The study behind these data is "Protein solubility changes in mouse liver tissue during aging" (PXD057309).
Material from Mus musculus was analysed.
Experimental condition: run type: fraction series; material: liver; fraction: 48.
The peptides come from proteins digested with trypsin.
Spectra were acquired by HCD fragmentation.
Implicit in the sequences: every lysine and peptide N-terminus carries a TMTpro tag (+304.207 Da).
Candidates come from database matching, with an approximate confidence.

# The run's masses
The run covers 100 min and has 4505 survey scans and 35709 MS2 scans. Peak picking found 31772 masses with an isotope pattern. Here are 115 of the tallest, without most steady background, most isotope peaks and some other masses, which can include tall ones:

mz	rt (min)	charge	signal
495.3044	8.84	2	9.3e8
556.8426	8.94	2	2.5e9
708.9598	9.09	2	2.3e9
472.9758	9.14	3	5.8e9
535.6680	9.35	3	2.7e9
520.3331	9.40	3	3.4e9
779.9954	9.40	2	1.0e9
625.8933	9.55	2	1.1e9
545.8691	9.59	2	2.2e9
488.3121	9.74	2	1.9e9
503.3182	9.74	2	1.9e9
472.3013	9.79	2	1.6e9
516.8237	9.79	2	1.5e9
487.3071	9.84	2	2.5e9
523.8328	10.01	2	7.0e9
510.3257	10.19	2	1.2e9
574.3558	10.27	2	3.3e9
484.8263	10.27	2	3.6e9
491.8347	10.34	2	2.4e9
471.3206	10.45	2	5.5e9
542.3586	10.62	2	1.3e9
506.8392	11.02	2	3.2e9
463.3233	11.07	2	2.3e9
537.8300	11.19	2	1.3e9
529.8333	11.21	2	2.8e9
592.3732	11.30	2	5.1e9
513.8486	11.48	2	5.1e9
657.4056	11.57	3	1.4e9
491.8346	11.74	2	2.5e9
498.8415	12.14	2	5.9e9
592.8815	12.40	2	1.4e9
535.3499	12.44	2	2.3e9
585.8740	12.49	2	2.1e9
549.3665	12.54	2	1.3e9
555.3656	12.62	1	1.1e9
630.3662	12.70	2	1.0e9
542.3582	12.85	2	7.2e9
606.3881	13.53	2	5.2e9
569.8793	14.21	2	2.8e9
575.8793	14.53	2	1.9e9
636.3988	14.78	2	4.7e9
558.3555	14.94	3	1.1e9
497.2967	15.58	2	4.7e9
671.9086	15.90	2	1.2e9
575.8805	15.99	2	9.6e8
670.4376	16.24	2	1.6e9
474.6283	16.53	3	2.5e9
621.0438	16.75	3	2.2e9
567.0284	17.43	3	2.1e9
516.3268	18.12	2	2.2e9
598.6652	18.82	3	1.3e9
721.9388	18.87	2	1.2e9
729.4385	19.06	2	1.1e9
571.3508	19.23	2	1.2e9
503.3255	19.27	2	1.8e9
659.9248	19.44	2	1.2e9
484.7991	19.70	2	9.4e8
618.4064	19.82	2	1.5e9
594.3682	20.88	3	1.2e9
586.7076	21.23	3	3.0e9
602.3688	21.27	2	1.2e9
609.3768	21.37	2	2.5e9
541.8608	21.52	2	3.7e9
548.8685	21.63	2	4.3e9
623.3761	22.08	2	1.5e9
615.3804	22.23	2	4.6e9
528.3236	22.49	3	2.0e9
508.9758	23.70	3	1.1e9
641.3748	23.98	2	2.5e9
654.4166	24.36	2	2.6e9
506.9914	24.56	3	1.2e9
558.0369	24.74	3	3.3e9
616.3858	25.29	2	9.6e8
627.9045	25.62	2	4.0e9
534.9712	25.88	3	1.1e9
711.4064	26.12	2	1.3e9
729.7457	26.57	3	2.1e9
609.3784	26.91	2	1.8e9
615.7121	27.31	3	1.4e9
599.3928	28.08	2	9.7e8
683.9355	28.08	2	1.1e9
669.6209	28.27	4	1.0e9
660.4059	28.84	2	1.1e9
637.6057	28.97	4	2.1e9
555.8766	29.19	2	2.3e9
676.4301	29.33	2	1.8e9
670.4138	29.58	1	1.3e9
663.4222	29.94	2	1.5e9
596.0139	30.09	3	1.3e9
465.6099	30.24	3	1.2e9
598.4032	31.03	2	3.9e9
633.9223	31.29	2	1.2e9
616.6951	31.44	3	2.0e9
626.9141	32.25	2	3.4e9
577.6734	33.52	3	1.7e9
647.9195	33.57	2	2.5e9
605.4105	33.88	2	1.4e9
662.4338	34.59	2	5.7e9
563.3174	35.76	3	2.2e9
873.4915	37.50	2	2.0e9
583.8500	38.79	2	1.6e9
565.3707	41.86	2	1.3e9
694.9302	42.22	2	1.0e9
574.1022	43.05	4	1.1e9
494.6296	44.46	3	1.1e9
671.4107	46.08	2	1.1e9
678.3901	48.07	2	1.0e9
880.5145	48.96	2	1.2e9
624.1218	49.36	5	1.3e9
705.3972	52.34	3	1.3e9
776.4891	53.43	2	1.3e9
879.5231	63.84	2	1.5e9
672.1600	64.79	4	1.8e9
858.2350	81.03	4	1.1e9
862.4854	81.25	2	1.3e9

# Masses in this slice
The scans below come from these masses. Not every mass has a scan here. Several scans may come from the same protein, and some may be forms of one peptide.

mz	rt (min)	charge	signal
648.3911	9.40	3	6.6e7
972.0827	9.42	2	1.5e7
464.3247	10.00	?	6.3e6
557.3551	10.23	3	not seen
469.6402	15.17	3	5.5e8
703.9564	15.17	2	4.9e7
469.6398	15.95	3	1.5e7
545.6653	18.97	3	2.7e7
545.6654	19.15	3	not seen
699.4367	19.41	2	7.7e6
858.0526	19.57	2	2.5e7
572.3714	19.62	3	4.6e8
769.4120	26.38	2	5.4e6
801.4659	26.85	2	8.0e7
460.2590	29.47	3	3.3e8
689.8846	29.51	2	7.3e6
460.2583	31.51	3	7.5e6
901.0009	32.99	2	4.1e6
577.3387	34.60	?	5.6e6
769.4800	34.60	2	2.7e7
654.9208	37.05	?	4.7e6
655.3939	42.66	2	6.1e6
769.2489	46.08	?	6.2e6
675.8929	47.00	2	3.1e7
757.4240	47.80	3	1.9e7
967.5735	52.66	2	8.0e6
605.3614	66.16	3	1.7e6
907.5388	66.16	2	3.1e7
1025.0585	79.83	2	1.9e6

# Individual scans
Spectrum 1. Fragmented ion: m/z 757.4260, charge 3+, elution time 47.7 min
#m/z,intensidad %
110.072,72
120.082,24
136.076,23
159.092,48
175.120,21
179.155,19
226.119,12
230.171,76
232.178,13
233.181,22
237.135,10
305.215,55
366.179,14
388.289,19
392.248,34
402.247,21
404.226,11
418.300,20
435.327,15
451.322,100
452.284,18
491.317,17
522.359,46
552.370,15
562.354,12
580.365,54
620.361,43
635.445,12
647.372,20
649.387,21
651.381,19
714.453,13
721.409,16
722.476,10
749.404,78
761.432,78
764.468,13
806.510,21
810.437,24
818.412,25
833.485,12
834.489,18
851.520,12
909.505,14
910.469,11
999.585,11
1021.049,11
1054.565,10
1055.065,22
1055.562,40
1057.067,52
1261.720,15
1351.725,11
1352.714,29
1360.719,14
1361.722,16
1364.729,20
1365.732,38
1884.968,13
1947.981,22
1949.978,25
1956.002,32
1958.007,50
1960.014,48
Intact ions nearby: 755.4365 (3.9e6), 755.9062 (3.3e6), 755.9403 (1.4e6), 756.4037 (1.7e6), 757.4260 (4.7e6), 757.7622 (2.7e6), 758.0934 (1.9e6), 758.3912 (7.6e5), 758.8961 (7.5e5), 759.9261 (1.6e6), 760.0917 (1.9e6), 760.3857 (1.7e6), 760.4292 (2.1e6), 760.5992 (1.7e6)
Annotated peaks:
| m/z | ion |
|---|---|
| 451.322 | y1 +K |
| 522.359 | y2 +A |
| 635.445 | y3 +I |
| 806.510 | y5 +GN |
| 761.432 | y10^2 |
| 392.248 | b1 +S |
| 491.317 | b2 +V |
| 620.361 | b3 +E |
| 749.404 | b4 +E |
| 818.412 | b11^2 |
| 910.469 | b13^2 +IA |
| 721.409 | a4 |
| 120.082 | Imm-F |
| 159.092 | Imm-W |
| 305.215 | whole tag |
Peptide: SVEEPREFWGNIAK (90%)

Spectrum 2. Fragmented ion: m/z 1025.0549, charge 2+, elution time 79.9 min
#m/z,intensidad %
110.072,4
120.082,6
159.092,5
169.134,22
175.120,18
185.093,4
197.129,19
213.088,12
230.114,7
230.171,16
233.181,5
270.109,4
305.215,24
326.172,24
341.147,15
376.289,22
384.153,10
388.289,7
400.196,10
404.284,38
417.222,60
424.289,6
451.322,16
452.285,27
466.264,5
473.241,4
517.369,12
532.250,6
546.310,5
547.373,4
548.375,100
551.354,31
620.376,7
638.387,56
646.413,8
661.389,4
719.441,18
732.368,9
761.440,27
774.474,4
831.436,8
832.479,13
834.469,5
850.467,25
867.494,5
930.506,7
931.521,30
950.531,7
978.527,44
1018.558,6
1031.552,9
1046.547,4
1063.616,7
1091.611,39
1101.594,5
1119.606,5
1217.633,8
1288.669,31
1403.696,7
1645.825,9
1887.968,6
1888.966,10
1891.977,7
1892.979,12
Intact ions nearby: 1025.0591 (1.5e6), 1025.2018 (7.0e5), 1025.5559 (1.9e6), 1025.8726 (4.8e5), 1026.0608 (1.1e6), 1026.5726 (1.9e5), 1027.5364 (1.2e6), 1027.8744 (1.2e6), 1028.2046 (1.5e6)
Annotated peaks:
| m/z | ion |
|---|---|
| 175.120 | y1 +R |
| 417.222 | y3 +NQ |
| 532.250 | y4 +D |
| 732.368 | y6 +SL |
| 831.436 | y7 +V |
| 930.506 | y8 +V |
| 1031.552 | y9 +T |
| 1217.633 | y10 +W |
| 1288.669 | y11 +A |
| 1403.696 | y12 +D |
| 1645.825 | y14 +LE |
| 404.284 | b1 +V |
| 517.369 | b2 +L |
| 646.413 | b3 +E |
| 761.440 | b4 +D |
| 832.479 | b5 +A |
| 1018.558 | b6 +W |
| 1119.606 | b7 +T |
| 400.196 | y3-17 |
| 1101.594 | b7-18 |
| 376.289 | a1 |
| 1091.611 | a7 |
| 159.092 | Imm-W |
| 305.215 | whole tag |
Peptide: VLEDAWTVVSLDNQR (99%)

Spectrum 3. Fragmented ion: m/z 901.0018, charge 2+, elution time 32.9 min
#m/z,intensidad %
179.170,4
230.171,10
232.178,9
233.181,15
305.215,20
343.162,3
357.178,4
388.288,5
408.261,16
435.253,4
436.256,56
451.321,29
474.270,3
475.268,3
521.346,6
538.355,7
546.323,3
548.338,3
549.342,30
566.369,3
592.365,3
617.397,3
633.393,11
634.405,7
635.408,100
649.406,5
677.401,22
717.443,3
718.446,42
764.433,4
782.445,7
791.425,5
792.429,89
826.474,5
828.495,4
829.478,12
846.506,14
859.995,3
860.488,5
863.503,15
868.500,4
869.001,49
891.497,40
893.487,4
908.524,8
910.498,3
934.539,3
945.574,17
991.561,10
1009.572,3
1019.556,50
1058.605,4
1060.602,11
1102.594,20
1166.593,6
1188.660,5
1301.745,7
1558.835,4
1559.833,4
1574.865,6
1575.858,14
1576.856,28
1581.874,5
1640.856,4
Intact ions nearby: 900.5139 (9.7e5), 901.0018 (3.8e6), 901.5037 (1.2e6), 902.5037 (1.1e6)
Annotated peaks:
| m/z | ion |
|---|---|
| 451.321 | y1 +K |
| 538.355 | y2 +S |
| 635.408 | y3 +P |
| 782.445 | y4 +M[+15.9949] |
| 910.498 | y5 +Q |
| 1009.572 | y6 +V |
| 436.256 | b1 +M |
| 549.342 | b2 +L |
| 677.401 | b3 +Q |
| 792.429 | b4 +D |
| 891.497 | b5 +V |
| 1019.556 | b6 +Q |
| 1166.593 | b7 +M[+15.9949] |
| 617.397 | y3-18 |
| 718.446 | y4-64 |
| 764.433 | y4-18 |
| 846.506 | y5-64 |
| 945.574 | y6-64 |
| 991.561 | y6-18 |
| 1060.602 | y7-64 |
| 1188.660 | y8-64 |
| 1301.745 | y9-64 |
| 1102.594 | b7-64 |
| 408.261 | a1 |
| 521.346 | a2 |
| 649.406 | a3 |
| 863.503 | a5 |
| 869.001 | prec-64^2 |
| 343.162 | int(QDV) |
| 357.178 | int(LQD) |
| 305.215 | whole tag |
Peptide: MLQDVQM[+15.9949]PSK (99%)

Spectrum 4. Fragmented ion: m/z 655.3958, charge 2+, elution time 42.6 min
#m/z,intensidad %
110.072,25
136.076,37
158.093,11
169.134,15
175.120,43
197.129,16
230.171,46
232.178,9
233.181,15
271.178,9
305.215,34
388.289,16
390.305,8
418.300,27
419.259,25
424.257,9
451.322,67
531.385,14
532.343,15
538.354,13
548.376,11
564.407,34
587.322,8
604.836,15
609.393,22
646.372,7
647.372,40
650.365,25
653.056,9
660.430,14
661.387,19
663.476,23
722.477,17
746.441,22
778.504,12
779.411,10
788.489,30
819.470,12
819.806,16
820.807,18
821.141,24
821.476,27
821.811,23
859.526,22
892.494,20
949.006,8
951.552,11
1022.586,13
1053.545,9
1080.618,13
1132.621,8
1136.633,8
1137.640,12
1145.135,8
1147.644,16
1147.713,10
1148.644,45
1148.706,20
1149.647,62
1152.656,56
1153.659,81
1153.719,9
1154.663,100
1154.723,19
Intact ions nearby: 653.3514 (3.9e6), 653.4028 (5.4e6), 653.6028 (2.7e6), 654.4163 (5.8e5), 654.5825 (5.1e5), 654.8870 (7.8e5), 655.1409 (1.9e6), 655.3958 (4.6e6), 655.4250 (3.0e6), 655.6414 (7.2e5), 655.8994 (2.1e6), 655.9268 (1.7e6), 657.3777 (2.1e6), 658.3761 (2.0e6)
Annotated peaks:
| m/z | ion |
|---|---|
| 175.120 | y1 +R |
| 650.365 | y5 |
| 779.411 | y6 +E |
| 892.494 | y7 +I |
| 418.300 | b1 +L |
| 531.385 | b2 +I |
| 660.430 | b3 +E |
| 788.489 | b4 +Q |
| 951.552 | b5 +Y |
| 1022.586 | b6 +A |
| 158.093 | y1-17 |
| 271.178 | y2-17 |
| 390.305 | a1 |
| 136.076 | Imm-Y |
| 305.215 | whole tag |
Peptide: LIEQYALR (99%)

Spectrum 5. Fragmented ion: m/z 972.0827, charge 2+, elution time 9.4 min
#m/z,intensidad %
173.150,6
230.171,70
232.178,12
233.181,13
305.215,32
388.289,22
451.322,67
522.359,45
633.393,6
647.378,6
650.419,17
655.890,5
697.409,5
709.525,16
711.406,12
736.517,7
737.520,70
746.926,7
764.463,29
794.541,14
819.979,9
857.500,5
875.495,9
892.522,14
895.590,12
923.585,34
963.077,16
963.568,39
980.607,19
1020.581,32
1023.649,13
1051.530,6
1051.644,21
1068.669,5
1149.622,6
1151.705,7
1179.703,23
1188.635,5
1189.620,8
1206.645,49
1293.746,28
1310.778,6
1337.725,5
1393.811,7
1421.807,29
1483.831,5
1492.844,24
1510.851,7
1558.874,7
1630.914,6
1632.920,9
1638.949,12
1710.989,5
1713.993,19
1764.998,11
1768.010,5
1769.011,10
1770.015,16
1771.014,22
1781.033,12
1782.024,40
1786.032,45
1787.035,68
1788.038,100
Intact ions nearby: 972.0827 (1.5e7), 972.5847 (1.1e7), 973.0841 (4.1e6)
Annotated peaks:
| m/z | ion |
|---|---|
| 451.322 | y1 +K |
| 522.359 | y2 +A |
| 650.419 | y3 +Q |
| 764.463 | y4 +N |
| 892.522 | y5 +Q |
| 1020.581 | y7 +GA |
| 1149.622 | y8 +E |
| 1206.645 | y9 +G |
| 737.520 | b1 +K |
| 794.541 | b2 +G |
| 923.585 | b3 +E |
| 980.607 | b4 +G |
| 1051.644 | b5 +A |
| 1179.703 | b6 +Q |
| 1293.746 | b7 +N |
| 647.378 | b7^2 |
| 1421.807 | b8 +Q |
| 711.406 | b8^2 |
| 1492.844 | b9 +A |
| 746.926 | b9^2 |
| 633.393 | y3-17 |
| 875.495 | y5-17 |
| 1188.635 | y9-18 |
| 1189.620 | y9-17 |
| 709.525 | a1 |
| 895.590 | a3 |
| 1023.649 | a5 |
| 1151.705 | a6 |
| 1393.811 | a8 |
| 963.077 | prec-18^2 |
| 305.215 | whole tag |
Peptide: KGEGAQNQAK (99%)

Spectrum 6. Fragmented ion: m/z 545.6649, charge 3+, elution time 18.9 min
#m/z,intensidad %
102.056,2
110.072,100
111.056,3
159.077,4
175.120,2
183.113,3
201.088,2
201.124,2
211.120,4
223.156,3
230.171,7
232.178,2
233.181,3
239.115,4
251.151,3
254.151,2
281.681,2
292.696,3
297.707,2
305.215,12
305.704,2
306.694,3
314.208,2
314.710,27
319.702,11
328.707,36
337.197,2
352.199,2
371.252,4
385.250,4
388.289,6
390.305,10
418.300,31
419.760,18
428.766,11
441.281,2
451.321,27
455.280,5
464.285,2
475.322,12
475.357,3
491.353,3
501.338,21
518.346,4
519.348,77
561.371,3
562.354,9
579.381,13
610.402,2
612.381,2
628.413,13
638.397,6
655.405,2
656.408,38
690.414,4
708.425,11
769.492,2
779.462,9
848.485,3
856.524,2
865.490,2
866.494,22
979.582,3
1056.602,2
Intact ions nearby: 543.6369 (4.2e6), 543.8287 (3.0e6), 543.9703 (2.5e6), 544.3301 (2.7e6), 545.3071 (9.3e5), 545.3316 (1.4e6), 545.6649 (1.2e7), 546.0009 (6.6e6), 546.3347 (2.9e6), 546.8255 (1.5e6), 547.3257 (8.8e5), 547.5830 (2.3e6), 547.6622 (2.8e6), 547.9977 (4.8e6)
Annotated peaks:
| m/z | ion |
|---|---|
| 451.321 | y1 +K |
| 579.381 | y2 +Q |
| 708.425 | y3 +E |
| 779.462 | y4 +A |
| 866.494 | y5 +S |
| 979.582 | y6 +I |
| 418.300 | b1 +I |
| 519.348 | b2 +T |
| 656.408 | b3 +H |
| 328.707 | b3^2 |
| 769.492 | b4 +I |
| 385.250 | b4^2 |
| 856.524 | b5 +S |
| 428.766 | b5^2 |
| 464.285 | b6^2 +A |
| 1056.602 | b7 +E |
| 561.371 | y2-18 |
| 562.354 | y2-17 |
| 281.681 | y2-17^2 |
| 690.414 | y3-18 |
| 848.485 | y5-18 |
| 501.338 | b2-18 |
| 638.397 | b3-18 |
| 319.702 | b3-18^2 |
| 419.760 | b5-18^2 |
| 455.280 | b6-18^2 |
| 390.305 | a1 |
| 491.353 | a2 |
| 628.413 | a3 |
| 159.077 | int(SA) |
| 183.113 | int(IS-18) |
| 201.088 | int(AE) |
| 201.124 | int(IS) |
| 211.120 | int(TH-28) |
| 223.156 | int(HI-28) |
| 239.115 | int(TH) |
| 251.151 | int(HI) |
| 352.199 | int(THI) |
| 102.056 | Imm-E |
| 110.072 | Imm-H |
| 305.215 | whole tag |
Peptide: ITHISAEQK (99%)

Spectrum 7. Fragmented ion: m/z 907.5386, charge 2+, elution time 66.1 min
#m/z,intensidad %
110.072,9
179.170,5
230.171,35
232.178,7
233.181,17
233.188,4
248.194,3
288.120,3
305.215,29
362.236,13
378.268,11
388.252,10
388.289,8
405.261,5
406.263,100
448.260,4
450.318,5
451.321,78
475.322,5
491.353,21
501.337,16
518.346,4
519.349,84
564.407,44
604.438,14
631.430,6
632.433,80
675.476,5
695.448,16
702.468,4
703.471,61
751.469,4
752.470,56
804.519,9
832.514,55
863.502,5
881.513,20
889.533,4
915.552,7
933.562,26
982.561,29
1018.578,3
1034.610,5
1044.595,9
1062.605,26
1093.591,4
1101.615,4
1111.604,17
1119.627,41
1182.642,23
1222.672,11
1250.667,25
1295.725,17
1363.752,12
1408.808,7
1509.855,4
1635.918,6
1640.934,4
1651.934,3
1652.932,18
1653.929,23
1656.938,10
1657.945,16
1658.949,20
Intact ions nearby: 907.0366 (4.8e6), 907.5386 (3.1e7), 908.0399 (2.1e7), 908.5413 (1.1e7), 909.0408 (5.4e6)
Annotated peaks:
| m/z | ion |
|---|---|
| 451.321 | y1 +K |
| 564.407 | y2 +L |
| 695.448 | y3 +M |
| 752.470 | y4 +G |
| 881.513 | y5 +E |
| 982.561 | y6 +T |
| 1111.604 | y7 +E |
| 1182.642 | y8 +A |
| 1295.725 | y9 +L |
| 1408.808 | y10 +I |
| 406.263 | b1 +T |
| 519.349 | b2 +I |
| 632.433 | b3 +L |
| 703.471 | b4 +A |
| 832.514 | b5 +E |
| 933.562 | b6 +T |
| 1062.605 | b7 +E |
| 1119.627 | b8 +G |
| 1250.667 | b9 +M |
| 1363.752 | b10 +L |
| 863.502 | y5-18 |
| 1093.591 | y7-18 |
| 501.337 | b2-18 |
| 915.552 | b6-18 |
| 1044.595 | b7-18 |
| 1101.615 | b8-18 |
| 378.268 | a1 |
| 491.353 | a2 |
| 604.438 | a3 |
| 675.476 | a4 |
| 804.519 | a5 |
| 1034.610 | a7 |
| 1222.672 | a9 |
| 288.120 | int(TEG) |
| 305.215 | whole tag |
Peptide: TILAETEGMLK (99%)

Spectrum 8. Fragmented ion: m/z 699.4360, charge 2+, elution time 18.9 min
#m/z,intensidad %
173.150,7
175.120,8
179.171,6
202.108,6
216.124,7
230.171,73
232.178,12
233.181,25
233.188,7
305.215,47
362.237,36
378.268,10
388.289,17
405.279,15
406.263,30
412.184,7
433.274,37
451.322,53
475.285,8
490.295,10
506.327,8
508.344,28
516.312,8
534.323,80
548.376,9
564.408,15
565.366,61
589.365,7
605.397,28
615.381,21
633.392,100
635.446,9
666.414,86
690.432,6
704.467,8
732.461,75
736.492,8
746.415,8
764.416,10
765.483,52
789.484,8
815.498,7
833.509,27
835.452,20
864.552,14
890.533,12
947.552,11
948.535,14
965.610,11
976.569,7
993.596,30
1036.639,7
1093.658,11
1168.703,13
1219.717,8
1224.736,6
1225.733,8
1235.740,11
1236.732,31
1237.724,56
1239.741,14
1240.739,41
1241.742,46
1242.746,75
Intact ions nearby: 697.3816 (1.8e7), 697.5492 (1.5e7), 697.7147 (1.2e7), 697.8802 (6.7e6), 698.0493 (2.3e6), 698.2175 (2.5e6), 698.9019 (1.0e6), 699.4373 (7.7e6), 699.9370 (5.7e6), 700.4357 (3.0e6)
Annotated peaks:
| m/z | ion |
|---|---|
| 451.322 | y1 +K |
| 508.344 | y2 +G |
| 565.366 | y3 +G |
| 666.414 | y4 +T |
| 765.483 | y5 +V |
| 864.552 | y6 +V |
| 1036.639 | y8 +AT |
| 362.237 | b1 +G |
| 433.274 | b2 +A |
| 534.323 | b3 +T |
| 633.392 | b4 +V |
| 732.461 | b5 +V |
| 833.509 | b6 +T |
| 890.533 | b7 +G |
| 947.552 | b8 +G |
| 516.312 | b3-18 |
| 615.381 | b4-18 |
| 815.498 | b6-18 |
| 405.279 | a2 |
| 506.327 | a3 |
| 605.397 | a4 |
| 704.467 | a5 |
| 690.432 | prec-18^2 |
| 305.215 | whole tag |
Peptide: GATVVTGGK (99%)

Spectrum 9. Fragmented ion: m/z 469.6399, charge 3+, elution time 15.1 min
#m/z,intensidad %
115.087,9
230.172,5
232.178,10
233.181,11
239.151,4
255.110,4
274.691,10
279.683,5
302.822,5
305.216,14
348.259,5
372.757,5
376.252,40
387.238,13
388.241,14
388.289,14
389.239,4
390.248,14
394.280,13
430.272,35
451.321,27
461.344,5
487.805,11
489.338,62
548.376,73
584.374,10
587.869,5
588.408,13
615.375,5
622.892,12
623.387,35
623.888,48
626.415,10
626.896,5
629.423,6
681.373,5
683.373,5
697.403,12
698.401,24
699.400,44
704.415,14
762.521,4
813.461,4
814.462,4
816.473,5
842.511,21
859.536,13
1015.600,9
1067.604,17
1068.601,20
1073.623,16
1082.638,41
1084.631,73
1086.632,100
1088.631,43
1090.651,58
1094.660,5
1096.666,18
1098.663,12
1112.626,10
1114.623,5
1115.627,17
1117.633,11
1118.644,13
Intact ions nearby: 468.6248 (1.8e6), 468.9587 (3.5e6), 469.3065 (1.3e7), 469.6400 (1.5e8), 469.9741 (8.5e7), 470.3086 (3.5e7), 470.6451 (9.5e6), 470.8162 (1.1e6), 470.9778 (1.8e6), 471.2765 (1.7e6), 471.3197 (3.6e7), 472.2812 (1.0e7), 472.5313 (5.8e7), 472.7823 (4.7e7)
Annotated peaks:
| m/z | ion |
|---|---|
| 451.321 | y1 +K |
| 548.376 | y2 +P |
| 274.691 | y2^2 |
| 376.252 | b1 +A |
| 489.338 | b2 +I |
| 588.408 | b3 +V |
| 372.757 | b4^2 +R |
| 859.536 | b5 +D |
| 430.272 | b5^2 |
| 842.511 | b5-17 |
| 348.259 | a1 |
| 461.344 | a2 |
| 305.216 | whole tag |
Peptide: AIVRDPK (98%)

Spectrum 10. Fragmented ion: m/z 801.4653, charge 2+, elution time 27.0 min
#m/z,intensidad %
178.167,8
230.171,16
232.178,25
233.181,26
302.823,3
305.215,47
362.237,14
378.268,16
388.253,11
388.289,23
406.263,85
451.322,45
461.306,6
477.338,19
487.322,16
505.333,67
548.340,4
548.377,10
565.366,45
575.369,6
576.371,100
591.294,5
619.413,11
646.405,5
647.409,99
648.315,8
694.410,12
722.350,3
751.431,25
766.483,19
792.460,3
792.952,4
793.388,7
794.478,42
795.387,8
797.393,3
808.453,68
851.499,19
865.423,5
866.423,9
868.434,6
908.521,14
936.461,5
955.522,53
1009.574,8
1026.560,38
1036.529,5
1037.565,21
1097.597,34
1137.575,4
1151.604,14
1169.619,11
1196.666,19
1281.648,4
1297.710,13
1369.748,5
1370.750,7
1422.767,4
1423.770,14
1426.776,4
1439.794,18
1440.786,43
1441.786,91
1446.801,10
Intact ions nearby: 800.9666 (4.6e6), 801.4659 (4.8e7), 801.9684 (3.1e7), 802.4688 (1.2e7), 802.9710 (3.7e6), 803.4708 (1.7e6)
Annotated peaks:
| m/z | ion |
|---|---|
| 451.322 | y1 +K |
| 565.366 | y2 +N |
| 694.410 | y3 +E |
| 751.431 | y4 +G |
| 808.453 | y5 +G |
| 955.522 | y6 +F |
| 1026.560 | y7 +A |
| 1097.597 | y8 +A |
| 1196.666 | y9 +V |
| 406.263 | b1 +T |
| 505.333 | b2 +V |
| 576.371 | b3 +A |
| 647.409 | b4 +A |
| 794.478 | b5 +F |
| 851.499 | b6 +G |
| 908.521 | b7 +G |
| 1037.565 | b8 +E |
| 1151.604 | b9 +N |
| 548.340 | y2-17 |
| 487.322 | b2-18 |
| 378.268 | a1 |
| 477.338 | a2 |
| 548.377 | a3 |
| 619.413 | a4 |
| 766.483 | a5 |
| 1009.574 | a8 |
| 792.460 | prec-18^2 |
| 792.952 | prec-17^2 |
| 305.215 | whole tag |
Peptide: TVAAFGGENK (99%)

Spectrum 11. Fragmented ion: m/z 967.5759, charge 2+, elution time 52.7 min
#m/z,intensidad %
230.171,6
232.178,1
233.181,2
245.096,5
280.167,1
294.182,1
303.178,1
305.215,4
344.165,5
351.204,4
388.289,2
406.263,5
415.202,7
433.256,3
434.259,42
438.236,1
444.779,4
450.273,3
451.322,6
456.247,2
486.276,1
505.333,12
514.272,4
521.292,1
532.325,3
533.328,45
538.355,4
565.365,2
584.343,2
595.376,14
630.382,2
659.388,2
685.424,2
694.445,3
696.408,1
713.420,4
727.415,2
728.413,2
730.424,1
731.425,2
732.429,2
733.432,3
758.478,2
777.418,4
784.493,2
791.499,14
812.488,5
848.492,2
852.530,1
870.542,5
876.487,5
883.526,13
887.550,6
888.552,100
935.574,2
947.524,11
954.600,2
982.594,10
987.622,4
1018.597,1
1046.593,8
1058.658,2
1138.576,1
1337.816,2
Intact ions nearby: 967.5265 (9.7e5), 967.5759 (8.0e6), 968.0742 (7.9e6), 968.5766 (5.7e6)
Annotated peaks:
| m/z | ion |
|---|---|
| 451.322 | y1 +K |
| 538.355 | y2 +S |
| 595.376 | y3 +G |
| 694.445 | y4 +V |
| 791.499 | y5 +P |
| 888.552 | y6 +P |
| 444.779 | y6^2 |
| 987.622 | y7 +V |
| 1058.658 | y8 +A |
| 434.259 | b1 +E |
| 533.328 | b2 +V |
| 630.382 | b3 +P |
| 777.418 | b4 +M[+15.9949] |
| 876.487 | b5 +V |
| 947.524 | b6 +A |
| 1046.593 | b7 +V |
| 870.542 | y6-18 |
| 1337.816 | y11-64 |
| 713.420 | b4-64 |
| 812.488 | b5-64 |
| 883.526 | b6-64 |
| 982.594 | b7-64 |
| 406.263 | a1 |
| 505.333 | a2 |
| 848.492 | a5 |
| 1018.597 | a7 |
| 935.574 | prec-64^2 |
| 245.096 | int(PM[+15.9949]) |
| 294.182 | int(VPP) |
| 344.165 | int(VPM[+15.9949]) |
| 351.204 | int(PPVG) |
| 415.202 | int(PM[+15.9949]VA) |
| 438.236 | int(PPVGS) |
| 514.272 | int(PM[+15.9949]VAV) |
| 305.215 | whole tag |
Peptide: EVPM[+15.9949]VAVPPVGSK (99%)

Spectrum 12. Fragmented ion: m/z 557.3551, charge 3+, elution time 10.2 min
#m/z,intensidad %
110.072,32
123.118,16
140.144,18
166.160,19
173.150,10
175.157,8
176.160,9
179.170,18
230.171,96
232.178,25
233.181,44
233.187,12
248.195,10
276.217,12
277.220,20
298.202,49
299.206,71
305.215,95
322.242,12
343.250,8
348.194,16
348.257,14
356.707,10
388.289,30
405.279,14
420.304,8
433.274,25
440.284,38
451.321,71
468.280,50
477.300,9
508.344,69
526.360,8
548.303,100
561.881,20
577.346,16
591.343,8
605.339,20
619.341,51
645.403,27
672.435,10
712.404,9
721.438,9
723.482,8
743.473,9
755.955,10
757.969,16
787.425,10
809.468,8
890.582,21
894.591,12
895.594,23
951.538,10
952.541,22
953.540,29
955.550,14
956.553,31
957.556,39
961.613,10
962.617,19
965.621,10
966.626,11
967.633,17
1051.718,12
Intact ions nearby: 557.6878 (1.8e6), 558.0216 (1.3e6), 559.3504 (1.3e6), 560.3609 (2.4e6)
Annotated peaks:
| m/z | ion |
|---|---|
| 451.321 | y1 +K |
| 1051.718 | y4 +PAK |
| 526.360 | y4^2 |
| 561.881 | y5^2 +A |
| 433.274 | b1 +Q |
| 548.303 | b2 +D |
| 619.341 | b3 +A |
| 787.425 | b5 +PA |
| 405.279 | a1 |
| 591.343 | a3 |
| 672.435 | int(APAK) |
| 305.215 | whole tag |
Peptide: QDAPAKK (99%)

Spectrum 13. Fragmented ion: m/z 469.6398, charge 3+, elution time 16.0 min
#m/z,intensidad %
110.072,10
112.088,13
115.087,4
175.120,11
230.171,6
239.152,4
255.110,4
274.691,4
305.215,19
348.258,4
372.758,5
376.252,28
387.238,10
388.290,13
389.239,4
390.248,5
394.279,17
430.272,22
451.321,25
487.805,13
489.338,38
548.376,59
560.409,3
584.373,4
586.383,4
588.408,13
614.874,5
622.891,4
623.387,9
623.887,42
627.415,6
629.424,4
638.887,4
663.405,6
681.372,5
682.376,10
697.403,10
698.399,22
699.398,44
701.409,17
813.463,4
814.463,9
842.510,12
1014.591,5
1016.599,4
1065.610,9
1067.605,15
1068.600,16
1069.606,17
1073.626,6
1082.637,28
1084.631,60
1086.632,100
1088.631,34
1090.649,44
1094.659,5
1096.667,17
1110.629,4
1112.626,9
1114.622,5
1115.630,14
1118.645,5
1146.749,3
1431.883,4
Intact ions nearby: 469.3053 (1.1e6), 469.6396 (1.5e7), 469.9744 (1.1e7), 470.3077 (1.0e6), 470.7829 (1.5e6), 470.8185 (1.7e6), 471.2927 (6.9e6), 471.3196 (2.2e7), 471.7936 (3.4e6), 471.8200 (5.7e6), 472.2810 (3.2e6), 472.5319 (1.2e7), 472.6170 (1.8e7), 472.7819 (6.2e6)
The same precursor as scan 9. Recurring here: that scan's b1, b2, b3, b4^2, b5^2, y1, y2 and y2^2.
Annotated peaks:
| m/z | ion |
|---|---|
| 451.321 | y1 +K |
| 548.376 | y2 +P |
| 274.691 | y2^2 |
| 663.405 | y3 +D |
| 376.252 | b1 +A |
| 489.338 | b2 +I |
| 588.408 | b3 +V |
| 372.758 | b4^2 +R |
| 430.272 | b5^2 +D |
| 842.510 | b5-17 |
| 348.258 | a1 |
| 560.409 | a3 |
| 112.088 | Imm-R-17 |
| 305.215 | whole tag |
Peptide: AIVRDPK (99%)

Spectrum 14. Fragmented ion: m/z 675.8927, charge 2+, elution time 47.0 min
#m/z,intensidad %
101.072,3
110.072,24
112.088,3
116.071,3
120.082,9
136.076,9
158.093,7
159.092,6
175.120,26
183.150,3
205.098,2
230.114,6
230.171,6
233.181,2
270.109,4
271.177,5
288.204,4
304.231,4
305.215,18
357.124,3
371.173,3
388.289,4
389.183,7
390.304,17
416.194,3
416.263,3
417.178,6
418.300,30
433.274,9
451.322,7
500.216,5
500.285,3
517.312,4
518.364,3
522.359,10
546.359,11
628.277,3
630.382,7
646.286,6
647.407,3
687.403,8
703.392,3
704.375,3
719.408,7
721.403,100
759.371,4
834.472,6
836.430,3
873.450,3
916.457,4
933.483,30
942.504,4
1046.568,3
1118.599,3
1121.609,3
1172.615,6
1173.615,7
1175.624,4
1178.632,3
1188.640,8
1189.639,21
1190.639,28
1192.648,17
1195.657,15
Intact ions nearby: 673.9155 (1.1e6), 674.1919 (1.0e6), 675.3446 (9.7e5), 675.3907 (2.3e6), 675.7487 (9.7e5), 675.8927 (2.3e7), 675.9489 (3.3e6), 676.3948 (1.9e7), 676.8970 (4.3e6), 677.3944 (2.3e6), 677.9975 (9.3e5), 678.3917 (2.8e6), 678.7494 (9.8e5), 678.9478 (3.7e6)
Annotated peaks:
| m/z | ion |
|---|---|
| 175.120 | y1 +R |
| 288.204 | y2 +L |
| 416.263 | y3 +Q |
| 517.312 | y4 +T |
| 721.403 | y6 +GF |
| 836.430 | y7 +D |
| 933.483 | y8 +P |
| 418.300 | b1 +L |
| 630.382 | b3 +PD |
| 687.403 | b4 +G |
| 834.472 | b5 +F |
| 158.093 | y1-17 |
| 271.177 | y2-17 |
| 500.285 | y4-17 |
| 703.392 | y6-18 |
| 704.375 | y6-17 |
| 916.457 | y8-17 |
| 390.304 | a1 |
| 205.098 | int(GF) |
| 230.114 | int(TQ) |
| 270.109 | int(PDG) |
| 417.178 | int(PDGF) |
| 646.286 | int(PDGFTQ) |
| 101.072 | Imm-Q |
| 112.088 | Imm-R-17 |
| 120.082 | Imm-F |
| 305.215 | whole tag |
Peptide: LPDGFTQLR (99%)

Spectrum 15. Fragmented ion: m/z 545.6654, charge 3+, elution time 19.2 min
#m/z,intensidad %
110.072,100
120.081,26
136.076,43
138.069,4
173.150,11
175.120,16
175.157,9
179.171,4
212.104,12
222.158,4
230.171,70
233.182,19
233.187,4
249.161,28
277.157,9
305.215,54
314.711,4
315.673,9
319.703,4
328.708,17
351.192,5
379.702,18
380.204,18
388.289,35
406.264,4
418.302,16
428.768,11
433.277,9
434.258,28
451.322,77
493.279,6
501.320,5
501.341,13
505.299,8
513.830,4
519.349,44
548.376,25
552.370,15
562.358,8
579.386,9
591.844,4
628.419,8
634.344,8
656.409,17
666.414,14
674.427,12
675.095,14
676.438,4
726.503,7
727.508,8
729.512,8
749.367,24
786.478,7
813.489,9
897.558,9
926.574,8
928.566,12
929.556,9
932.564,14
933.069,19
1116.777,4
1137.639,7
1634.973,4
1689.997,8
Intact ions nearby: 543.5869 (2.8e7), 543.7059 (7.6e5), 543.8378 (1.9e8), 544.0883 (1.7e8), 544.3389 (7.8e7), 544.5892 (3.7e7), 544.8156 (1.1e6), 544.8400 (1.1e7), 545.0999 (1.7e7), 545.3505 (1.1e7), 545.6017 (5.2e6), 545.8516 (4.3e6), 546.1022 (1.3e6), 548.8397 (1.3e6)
The same precursor as scan 6 and at about the same time. Recurring here: scan 6's b1, b2, b3, b3^2, b5^2, y1 and y2.
Annotated peaks:
| m/z | ion |
|---|---|
| 451.322 | y1 +K |
| 579.386 | y2 +Q |
| 418.302 | b1 +I |
| 519.349 | b2 +T |
| 656.409 | b3 +H |
| 328.708 | b3^2 |
| 428.768 | b5^2 +IS |
| 562.358 | y2-17 |
| 501.341 | b2-18 |
| 319.703 | b3-18^2 |
| 628.419 | a3 |
| 1634.973 | prec |
| 110.072 | Imm-H |
| 305.215 | whole tag |
Peptide: ITHISAEQK (98%)

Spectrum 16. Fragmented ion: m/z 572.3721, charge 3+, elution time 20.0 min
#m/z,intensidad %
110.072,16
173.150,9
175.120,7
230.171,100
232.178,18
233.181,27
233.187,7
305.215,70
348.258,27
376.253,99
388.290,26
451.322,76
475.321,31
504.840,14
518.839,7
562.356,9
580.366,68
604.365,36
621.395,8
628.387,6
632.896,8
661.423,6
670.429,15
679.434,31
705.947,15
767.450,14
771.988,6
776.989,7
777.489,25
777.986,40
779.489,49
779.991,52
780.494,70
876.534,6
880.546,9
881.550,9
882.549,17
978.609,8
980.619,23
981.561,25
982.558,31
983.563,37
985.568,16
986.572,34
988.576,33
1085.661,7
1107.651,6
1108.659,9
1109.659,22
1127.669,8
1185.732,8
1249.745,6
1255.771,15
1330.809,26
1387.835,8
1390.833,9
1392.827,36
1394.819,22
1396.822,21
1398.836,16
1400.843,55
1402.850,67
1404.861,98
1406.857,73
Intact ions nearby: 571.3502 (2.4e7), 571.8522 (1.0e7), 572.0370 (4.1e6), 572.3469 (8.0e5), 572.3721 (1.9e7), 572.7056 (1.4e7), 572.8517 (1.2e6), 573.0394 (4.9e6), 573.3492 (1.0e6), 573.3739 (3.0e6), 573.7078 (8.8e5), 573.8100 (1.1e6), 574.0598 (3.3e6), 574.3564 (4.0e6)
Annotated peaks:
| m/z | ion |
|---|---|
| 451.322 | y1 +K |
| 580.366 | y2 +E |
| 679.434 | y3 +V |
| 670.429 | y6^2 +VEK |
| 376.253 | b1 +A |
| 475.321 | b2 +V |
| 604.365 | b3 +E |
| 518.839 | b4^2 +K |
| 632.896 | b6^2 +VE |
| 562.356 | y2-18 |
| 661.423 | y3-18 |
| 348.258 | a1 |
| 305.215 | whole tag |
Peptide: AVEKVEK (99%)

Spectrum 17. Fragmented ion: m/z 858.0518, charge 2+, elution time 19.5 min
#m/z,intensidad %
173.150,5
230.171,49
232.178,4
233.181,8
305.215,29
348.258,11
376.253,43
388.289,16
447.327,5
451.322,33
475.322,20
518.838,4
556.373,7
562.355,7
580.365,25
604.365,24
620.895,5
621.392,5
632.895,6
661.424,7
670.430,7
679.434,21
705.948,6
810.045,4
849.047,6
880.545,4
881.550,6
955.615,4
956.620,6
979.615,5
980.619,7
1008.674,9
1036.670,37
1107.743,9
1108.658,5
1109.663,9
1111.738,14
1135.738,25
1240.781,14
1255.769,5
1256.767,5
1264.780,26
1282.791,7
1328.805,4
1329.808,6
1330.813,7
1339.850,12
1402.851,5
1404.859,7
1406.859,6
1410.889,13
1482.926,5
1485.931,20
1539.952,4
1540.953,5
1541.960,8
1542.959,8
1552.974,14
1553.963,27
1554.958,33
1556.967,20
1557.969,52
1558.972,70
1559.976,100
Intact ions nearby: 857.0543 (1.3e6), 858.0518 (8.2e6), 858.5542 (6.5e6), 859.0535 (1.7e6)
The same neutral mass as scan 16, in a different charge state and at about the same time. Shared peaks include that scan's b2, b3, b4^2, b6^2, y1, y2, y3 and y6^2.
Annotated peaks:
| m/z | ion |
|---|---|
| 451.322 | y1 +K |
| 580.365 | y2 +E |
| 679.434 | y3 +V |
| 1111.738 | y4 +K |
| 556.373 | y4^2 |
| 1240.781 | y5 +E |
| 620.895 | y5^2 |
| 1339.850 | y6 +V |
| 670.430 | y6^2 |
| 376.253 | b1 +A |
| 475.322 | b2 +V |
| 604.365 | b3 +E |
| 1036.670 | b4 +K |
| 518.838 | b4^2 |
| 1135.738 | b5 +V |
| 1264.780 | b6 +E |
| 632.895 | b6^2 |
| 562.355 | y2-18 |
| 661.424 | y3-18 |
| 348.258 | a1 |
| 447.327 | a2 |
| 1008.674 | a4 |
| 1107.743 | a5 |
| 849.047 | prec-18^2 |
| 305.215 | whole tag |
| 621.392 | y5^2+i |
Peptide: AVEKVEK (99%)

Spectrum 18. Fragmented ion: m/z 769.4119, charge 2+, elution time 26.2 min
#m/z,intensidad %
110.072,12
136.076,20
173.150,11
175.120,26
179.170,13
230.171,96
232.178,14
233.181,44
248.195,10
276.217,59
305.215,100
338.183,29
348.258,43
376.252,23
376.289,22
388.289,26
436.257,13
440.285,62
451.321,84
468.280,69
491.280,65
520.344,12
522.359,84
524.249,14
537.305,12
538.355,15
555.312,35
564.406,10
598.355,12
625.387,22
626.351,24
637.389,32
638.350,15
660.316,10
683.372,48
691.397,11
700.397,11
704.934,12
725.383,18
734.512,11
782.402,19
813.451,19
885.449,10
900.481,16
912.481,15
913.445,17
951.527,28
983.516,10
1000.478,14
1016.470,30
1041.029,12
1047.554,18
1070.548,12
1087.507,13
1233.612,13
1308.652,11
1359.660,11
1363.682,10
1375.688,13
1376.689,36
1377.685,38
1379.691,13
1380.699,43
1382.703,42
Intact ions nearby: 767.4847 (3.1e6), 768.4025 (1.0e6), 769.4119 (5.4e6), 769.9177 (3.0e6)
Annotated peaks:
| m/z | ion |
|---|---|
| 451.321 | y1 +K |
| 538.355 | y2 +S |
| 625.387 | y3 +S |
| 813.451 | y5 +GM |
| 900.481 | y6 +S |
| 1047.554 | y7 +F |
| 376.252 | b1 +A |
| 491.280 | b2 +D |
| 638.350 | b3 +F |
| 725.383 | b4 +S |
| 782.402 | b5 +G |
| 913.445 | b6 +M |
| 1000.478 | b7 +S |
| 1087.507 | b8 +S |
| 520.344 | y2-18 |
| 348.258 | a1 |
| 885.449 | a6 |
| 305.215 | whole tag |
Peptide: ADFSGMSSK (90%)

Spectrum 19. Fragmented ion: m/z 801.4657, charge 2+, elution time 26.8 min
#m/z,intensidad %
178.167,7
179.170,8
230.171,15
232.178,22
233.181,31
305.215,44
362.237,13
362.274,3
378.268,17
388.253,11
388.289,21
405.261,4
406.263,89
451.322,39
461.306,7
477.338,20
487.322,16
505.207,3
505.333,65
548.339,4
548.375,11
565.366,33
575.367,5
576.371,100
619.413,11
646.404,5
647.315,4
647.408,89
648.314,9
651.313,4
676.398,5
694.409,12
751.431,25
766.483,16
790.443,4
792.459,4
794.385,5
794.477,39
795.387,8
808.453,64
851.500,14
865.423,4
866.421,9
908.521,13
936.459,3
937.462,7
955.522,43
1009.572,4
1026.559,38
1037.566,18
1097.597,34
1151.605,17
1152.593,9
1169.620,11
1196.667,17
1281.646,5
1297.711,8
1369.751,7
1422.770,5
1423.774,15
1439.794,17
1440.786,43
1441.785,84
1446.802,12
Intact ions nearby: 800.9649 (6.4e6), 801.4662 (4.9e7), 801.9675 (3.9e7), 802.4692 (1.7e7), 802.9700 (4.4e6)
Same precursor as scan 10 and at about the same time. Shared peaks include scan 10's y2, y3, y4, y5, y6, y7, y8 and y9.
Annotated peaks:
| m/z | ion |
|---|---|
| 451.322 | y1 +K |
| 565.366 | y2 +N |
| 694.409 | y3 +E |
| 751.431 | y4 +G |
| 808.453 | y5 +G |
| 955.522 | y6 +F |
| 1026.559 | y7 +A |
| 1097.597 | y8 +A |
| 1196.667 | y9 +V |
| 406.263 | b1 +T |
| 505.333 | b2 +V |
| 576.371 | b3 +A |
| 647.408 | b4 +A |
| 794.477 | b5 +F |
| 851.500 | b6 +G |
| 908.521 | b7 +G |
| 1037.566 | b8 +E |
| 1151.605 | b9 +N |
| 548.339 | y2-17 |
| 676.398 | y3-18 |
| 790.443 | y5-18 |
| 487.322 | b2-18 |
| 378.268 | a1 |
| 477.338 | a2 |
| 548.375 | a3 |
| 619.413 | a4 |
| 766.483 | a5 |
| 1009.572 | a8 |
| 792.459 | prec-18^2 |
| 305.215 | whole tag |
Peptide: TVAAFGGENK (99%)

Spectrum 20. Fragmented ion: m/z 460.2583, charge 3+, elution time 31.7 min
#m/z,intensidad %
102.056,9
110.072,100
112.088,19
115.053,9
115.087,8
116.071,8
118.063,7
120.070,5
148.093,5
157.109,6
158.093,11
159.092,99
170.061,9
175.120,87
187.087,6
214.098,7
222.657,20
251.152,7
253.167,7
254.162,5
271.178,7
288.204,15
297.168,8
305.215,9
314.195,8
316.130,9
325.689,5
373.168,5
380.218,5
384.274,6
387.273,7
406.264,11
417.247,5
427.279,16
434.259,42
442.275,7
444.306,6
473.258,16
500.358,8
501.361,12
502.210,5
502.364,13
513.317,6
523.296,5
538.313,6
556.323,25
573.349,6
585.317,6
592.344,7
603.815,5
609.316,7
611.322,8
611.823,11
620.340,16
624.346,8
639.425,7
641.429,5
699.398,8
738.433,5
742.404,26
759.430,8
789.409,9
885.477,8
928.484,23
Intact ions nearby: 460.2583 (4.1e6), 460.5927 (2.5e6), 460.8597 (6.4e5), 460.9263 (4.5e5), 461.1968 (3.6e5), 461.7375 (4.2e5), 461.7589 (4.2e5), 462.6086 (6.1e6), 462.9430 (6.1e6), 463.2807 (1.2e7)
Annotated peaks:
| m/z | ion |
|---|---|
| 175.120 | y1 +R |
| 444.306 | y3 +LR |
| 222.657 | y3^2 |
| 573.349 | y4 +E |
| 759.430 | y5 +W |
| 380.218 | y5^2 |
| 473.258 | y6^2 +W |
| 434.259 | b1 +E |
| 620.340 | b2 +W |
| 157.109 | y1-18 |
| 158.093 | y1-17 |
| 314.195 | y2-17 |
| 427.279 | y3-17 |
| 556.323 | y4-17 |
| 742.404 | y5-17 |
| 928.484 | y6-17 |
| 406.264 | a1 |
| 592.344 | a2 |
| 316.130 | int(WE) |
| 373.168 | int(WW) |
| 502.210 | int(WWE) |
| 585.317 | int(WELR) |
| 102.056 | Imm-E |
| 112.088 | Imm-R-17 |
| 159.092 | Imm-W |
| 305.215 | whole tag |
Peptide: EWWELRR (99%)

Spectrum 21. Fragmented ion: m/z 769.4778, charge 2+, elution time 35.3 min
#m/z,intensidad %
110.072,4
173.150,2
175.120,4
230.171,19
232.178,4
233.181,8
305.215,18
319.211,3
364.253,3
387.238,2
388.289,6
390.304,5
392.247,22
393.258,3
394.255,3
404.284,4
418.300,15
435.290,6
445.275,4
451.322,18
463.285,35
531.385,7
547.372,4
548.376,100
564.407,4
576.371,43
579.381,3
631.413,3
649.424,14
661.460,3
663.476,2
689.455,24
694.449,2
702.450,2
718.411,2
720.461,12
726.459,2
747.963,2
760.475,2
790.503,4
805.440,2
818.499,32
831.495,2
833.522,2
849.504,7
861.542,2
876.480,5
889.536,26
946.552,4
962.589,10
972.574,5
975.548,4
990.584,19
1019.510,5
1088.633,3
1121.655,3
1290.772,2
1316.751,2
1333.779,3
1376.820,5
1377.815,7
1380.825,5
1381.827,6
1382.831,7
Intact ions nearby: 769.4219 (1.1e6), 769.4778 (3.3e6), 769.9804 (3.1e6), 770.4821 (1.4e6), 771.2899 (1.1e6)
Annotated peaks:
| m/z | ion |
|---|---|
| 451.322 | y1 +K |
| 548.376 | y2 +P |
| 649.424 | y3 +T |
| 720.461 | y4 +A |
| 849.504 | y5 +E |
| 962.589 | y6 +L |
| 392.247 | b1 +S |
| 463.285 | b2 +A |
| 576.371 | b3 +I |
| 689.455 | b4 +L |
| 818.499 | b5 +E |
| 889.536 | b6 +A |
| 990.584 | b7 +T |
| 631.413 | y3-18 |
| 702.450 | y4-18 |
| 831.495 | y5-18 |
| 445.275 | b2-18 |
| 972.574 | b7-18 |
| 364.253 | a1 |
| 435.290 | a2 |
| 661.460 | a4 |
| 790.503 | a5 |
| 861.542 | a6 |
| 760.475 | prec-18^2 |
| 305.215 | whole tag |
Peptide: SAILEATPK (99%)

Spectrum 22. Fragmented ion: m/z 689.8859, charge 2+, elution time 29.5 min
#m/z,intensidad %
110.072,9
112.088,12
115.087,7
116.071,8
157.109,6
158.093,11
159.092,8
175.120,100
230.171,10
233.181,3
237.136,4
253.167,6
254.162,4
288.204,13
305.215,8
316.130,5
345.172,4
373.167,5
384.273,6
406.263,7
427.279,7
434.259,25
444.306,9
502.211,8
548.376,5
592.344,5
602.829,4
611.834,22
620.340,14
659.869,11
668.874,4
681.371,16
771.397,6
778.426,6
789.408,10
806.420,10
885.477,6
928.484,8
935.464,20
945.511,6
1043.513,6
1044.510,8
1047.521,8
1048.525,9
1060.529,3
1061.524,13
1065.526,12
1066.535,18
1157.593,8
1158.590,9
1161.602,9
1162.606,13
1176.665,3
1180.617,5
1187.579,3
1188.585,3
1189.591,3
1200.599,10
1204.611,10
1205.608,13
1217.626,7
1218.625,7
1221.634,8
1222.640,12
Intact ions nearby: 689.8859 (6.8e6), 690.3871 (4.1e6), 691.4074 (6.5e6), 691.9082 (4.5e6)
Same neutral mass as scan 20, at another charge, but 2 min earlier. The peaks in common include scan 20's b1, b2, y1 and y3.
Annotated peaks:
| m/z | ion |
|---|---|
| 175.120 | y1 +R |
| 444.306 | y3 +LR |
| 945.511 | y6 +WWE |
| 434.259 | b1 +E |
| 620.340 | b2 +W |
| 806.420 | b3 +W |
| 935.464 | b4 +E |
| 602.829 | b6^2 +LR |
| 157.109 | y1-18 |
| 158.093 | y1-17 |
| 427.279 | y3-17 |
| 928.484 | y6-17 |
| 406.263 | a1 |
| 592.344 | a2 |
| 778.426 | a3 |
| 681.371 | prec-17^2 |
| 316.130 | int(WE) |
| 345.172 | int(WW-28) |
| 373.167 | int(WW) |
| 502.211 | int(WWE) |
| 112.088 | Imm-R-17 |
| 159.092 | Imm-W |
| 305.215 | whole tag |
Peptide: EWWELRR (99%)

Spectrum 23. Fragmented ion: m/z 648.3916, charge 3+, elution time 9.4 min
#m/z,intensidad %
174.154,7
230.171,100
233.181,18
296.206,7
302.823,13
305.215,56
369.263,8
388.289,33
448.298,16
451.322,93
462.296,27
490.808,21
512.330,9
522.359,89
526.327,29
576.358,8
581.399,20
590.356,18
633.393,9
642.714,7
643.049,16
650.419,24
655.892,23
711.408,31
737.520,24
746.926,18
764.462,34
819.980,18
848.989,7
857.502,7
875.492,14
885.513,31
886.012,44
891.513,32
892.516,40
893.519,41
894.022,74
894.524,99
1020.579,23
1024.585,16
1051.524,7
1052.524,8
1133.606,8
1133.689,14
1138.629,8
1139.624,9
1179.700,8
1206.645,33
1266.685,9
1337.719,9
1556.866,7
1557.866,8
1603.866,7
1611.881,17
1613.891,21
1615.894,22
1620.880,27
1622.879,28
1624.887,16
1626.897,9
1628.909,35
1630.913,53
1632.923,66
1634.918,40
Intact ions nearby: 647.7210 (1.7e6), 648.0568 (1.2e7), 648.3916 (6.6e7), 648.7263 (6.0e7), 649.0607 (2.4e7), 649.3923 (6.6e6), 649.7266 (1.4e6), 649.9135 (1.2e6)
Same neutral mass as scan 5, at another charge and at about the same time. Recurring here: scan 5's b9^2, y1, y2, y3, y4, y5, y7 and y9.
Annotated peaks:
| m/z | ion |
|---|---|
| 451.322 | y1 +K |
| 522.359 | y2 +A |
| 650.419 | y3 +Q |
| 764.462 | y4 +N |
| 892.516 | y5 +Q |
| 1020.579 | y7 +GA |
| 1206.645 | y9 +GE |
| 737.520 | b1 +K |
| 369.263 | b1^2 |
| 462.296 | b3^2 +GE |
| 490.808 | b4^2 +G |
| 526.327 | b5^2 +A |
| 1179.700 | b6 +Q |
| 590.356 | b6^2 |
| 711.408 | b8^2 +NQ |
| 746.926 | b9^2 +A |
| 633.393 | y3-17 |
| 875.492 | y5-17 |
| 642.714 | prec-17^3 |
| 305.215 | whole tag |
| 643.049 | prec-17^3+i |
| 893.519 | y5+i |
Peptide: KGEGAQNQAK (99%)

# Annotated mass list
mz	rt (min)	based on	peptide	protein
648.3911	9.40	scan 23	KGEGAQNQAK	Rrbp1
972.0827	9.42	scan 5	KGEGAQNQAK	Rrbp1
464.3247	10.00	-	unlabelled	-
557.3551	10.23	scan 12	QDAPAKK	Rrbp1
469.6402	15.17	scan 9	AIVRDPK	Abcb11
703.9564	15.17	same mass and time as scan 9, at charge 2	AIVRDPK	Abcb11
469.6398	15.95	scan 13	AIVRDPK	Abcb11
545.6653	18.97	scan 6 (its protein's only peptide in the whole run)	ITHISAEQK	Mlxipl (rests on one peptide)
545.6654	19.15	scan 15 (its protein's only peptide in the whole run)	ITHISAEQK	Mlxipl (rests on one peptide)
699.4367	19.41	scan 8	GATVVTGGK	Aldh5a1
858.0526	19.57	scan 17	AVEKVEK	Aldh5a1
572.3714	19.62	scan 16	AVEKVEK	Aldh5a1
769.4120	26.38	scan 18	ADFSGMSSK	Serpinb6
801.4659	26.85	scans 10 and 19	TVAAFGGENK	Abcb11
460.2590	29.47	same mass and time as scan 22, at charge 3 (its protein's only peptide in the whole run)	EWWELRR	Sult1a1 (rests on one peptide)
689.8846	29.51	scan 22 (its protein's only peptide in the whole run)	EWWELRR	Sult1a1 (rests on one peptide)
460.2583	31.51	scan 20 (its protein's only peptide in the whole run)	EWWELRR	Sult1a1 (rests on one peptide)
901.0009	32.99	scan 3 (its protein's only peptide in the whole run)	MLQDVQM[+15.9949]PSK	Dpp4 (rests on one peptide)
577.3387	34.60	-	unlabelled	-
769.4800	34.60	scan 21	SAILEATPK	Rrbp1
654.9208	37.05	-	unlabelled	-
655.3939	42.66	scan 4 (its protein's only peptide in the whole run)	LIEQYALR	Txlng (rests on one peptide)
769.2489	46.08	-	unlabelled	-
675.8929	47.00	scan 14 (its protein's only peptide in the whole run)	LPDGFTQLR	Scrib (rests on one peptide)
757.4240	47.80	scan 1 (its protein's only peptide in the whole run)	SVEEPREFWGNIAK	Acss2 (rests on one peptide)
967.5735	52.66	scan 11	EVPM[+15.9949]VAVPPVGSK	Rrbp1
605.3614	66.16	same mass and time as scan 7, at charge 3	TILAETEGMLK	Rrbp1
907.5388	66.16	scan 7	TILAETEGMLK	Rrbp1
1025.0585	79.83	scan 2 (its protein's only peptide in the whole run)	VLEDAWTVVSLDNQR	Metap1d (rests on one peptide)

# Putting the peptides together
- Scans 5, 7, 11, 12, 21 and 23: 5 peptides of Ribosome-binding protein 1 (Rrbp1, Q99PL5). These scans cover residues 167-188, 220-229, 824-830 and 1332-1342 of its 1605 residues.
- Scans 8, 16 and 17: 2 peptides of Succinate-semialdehyde dehydrogenase, mitochondrial (Aldh5a1, Q8BWF0). These scans cover residues 376-382 and 391-399 of its 523 residues.
- Scans 9, 10, 13 and 19: 2 peptides of Bile salt export pump (Abcb11, Q9QY30). These scans cover residues 290-299 and 1232-1238 of its 1321 residues.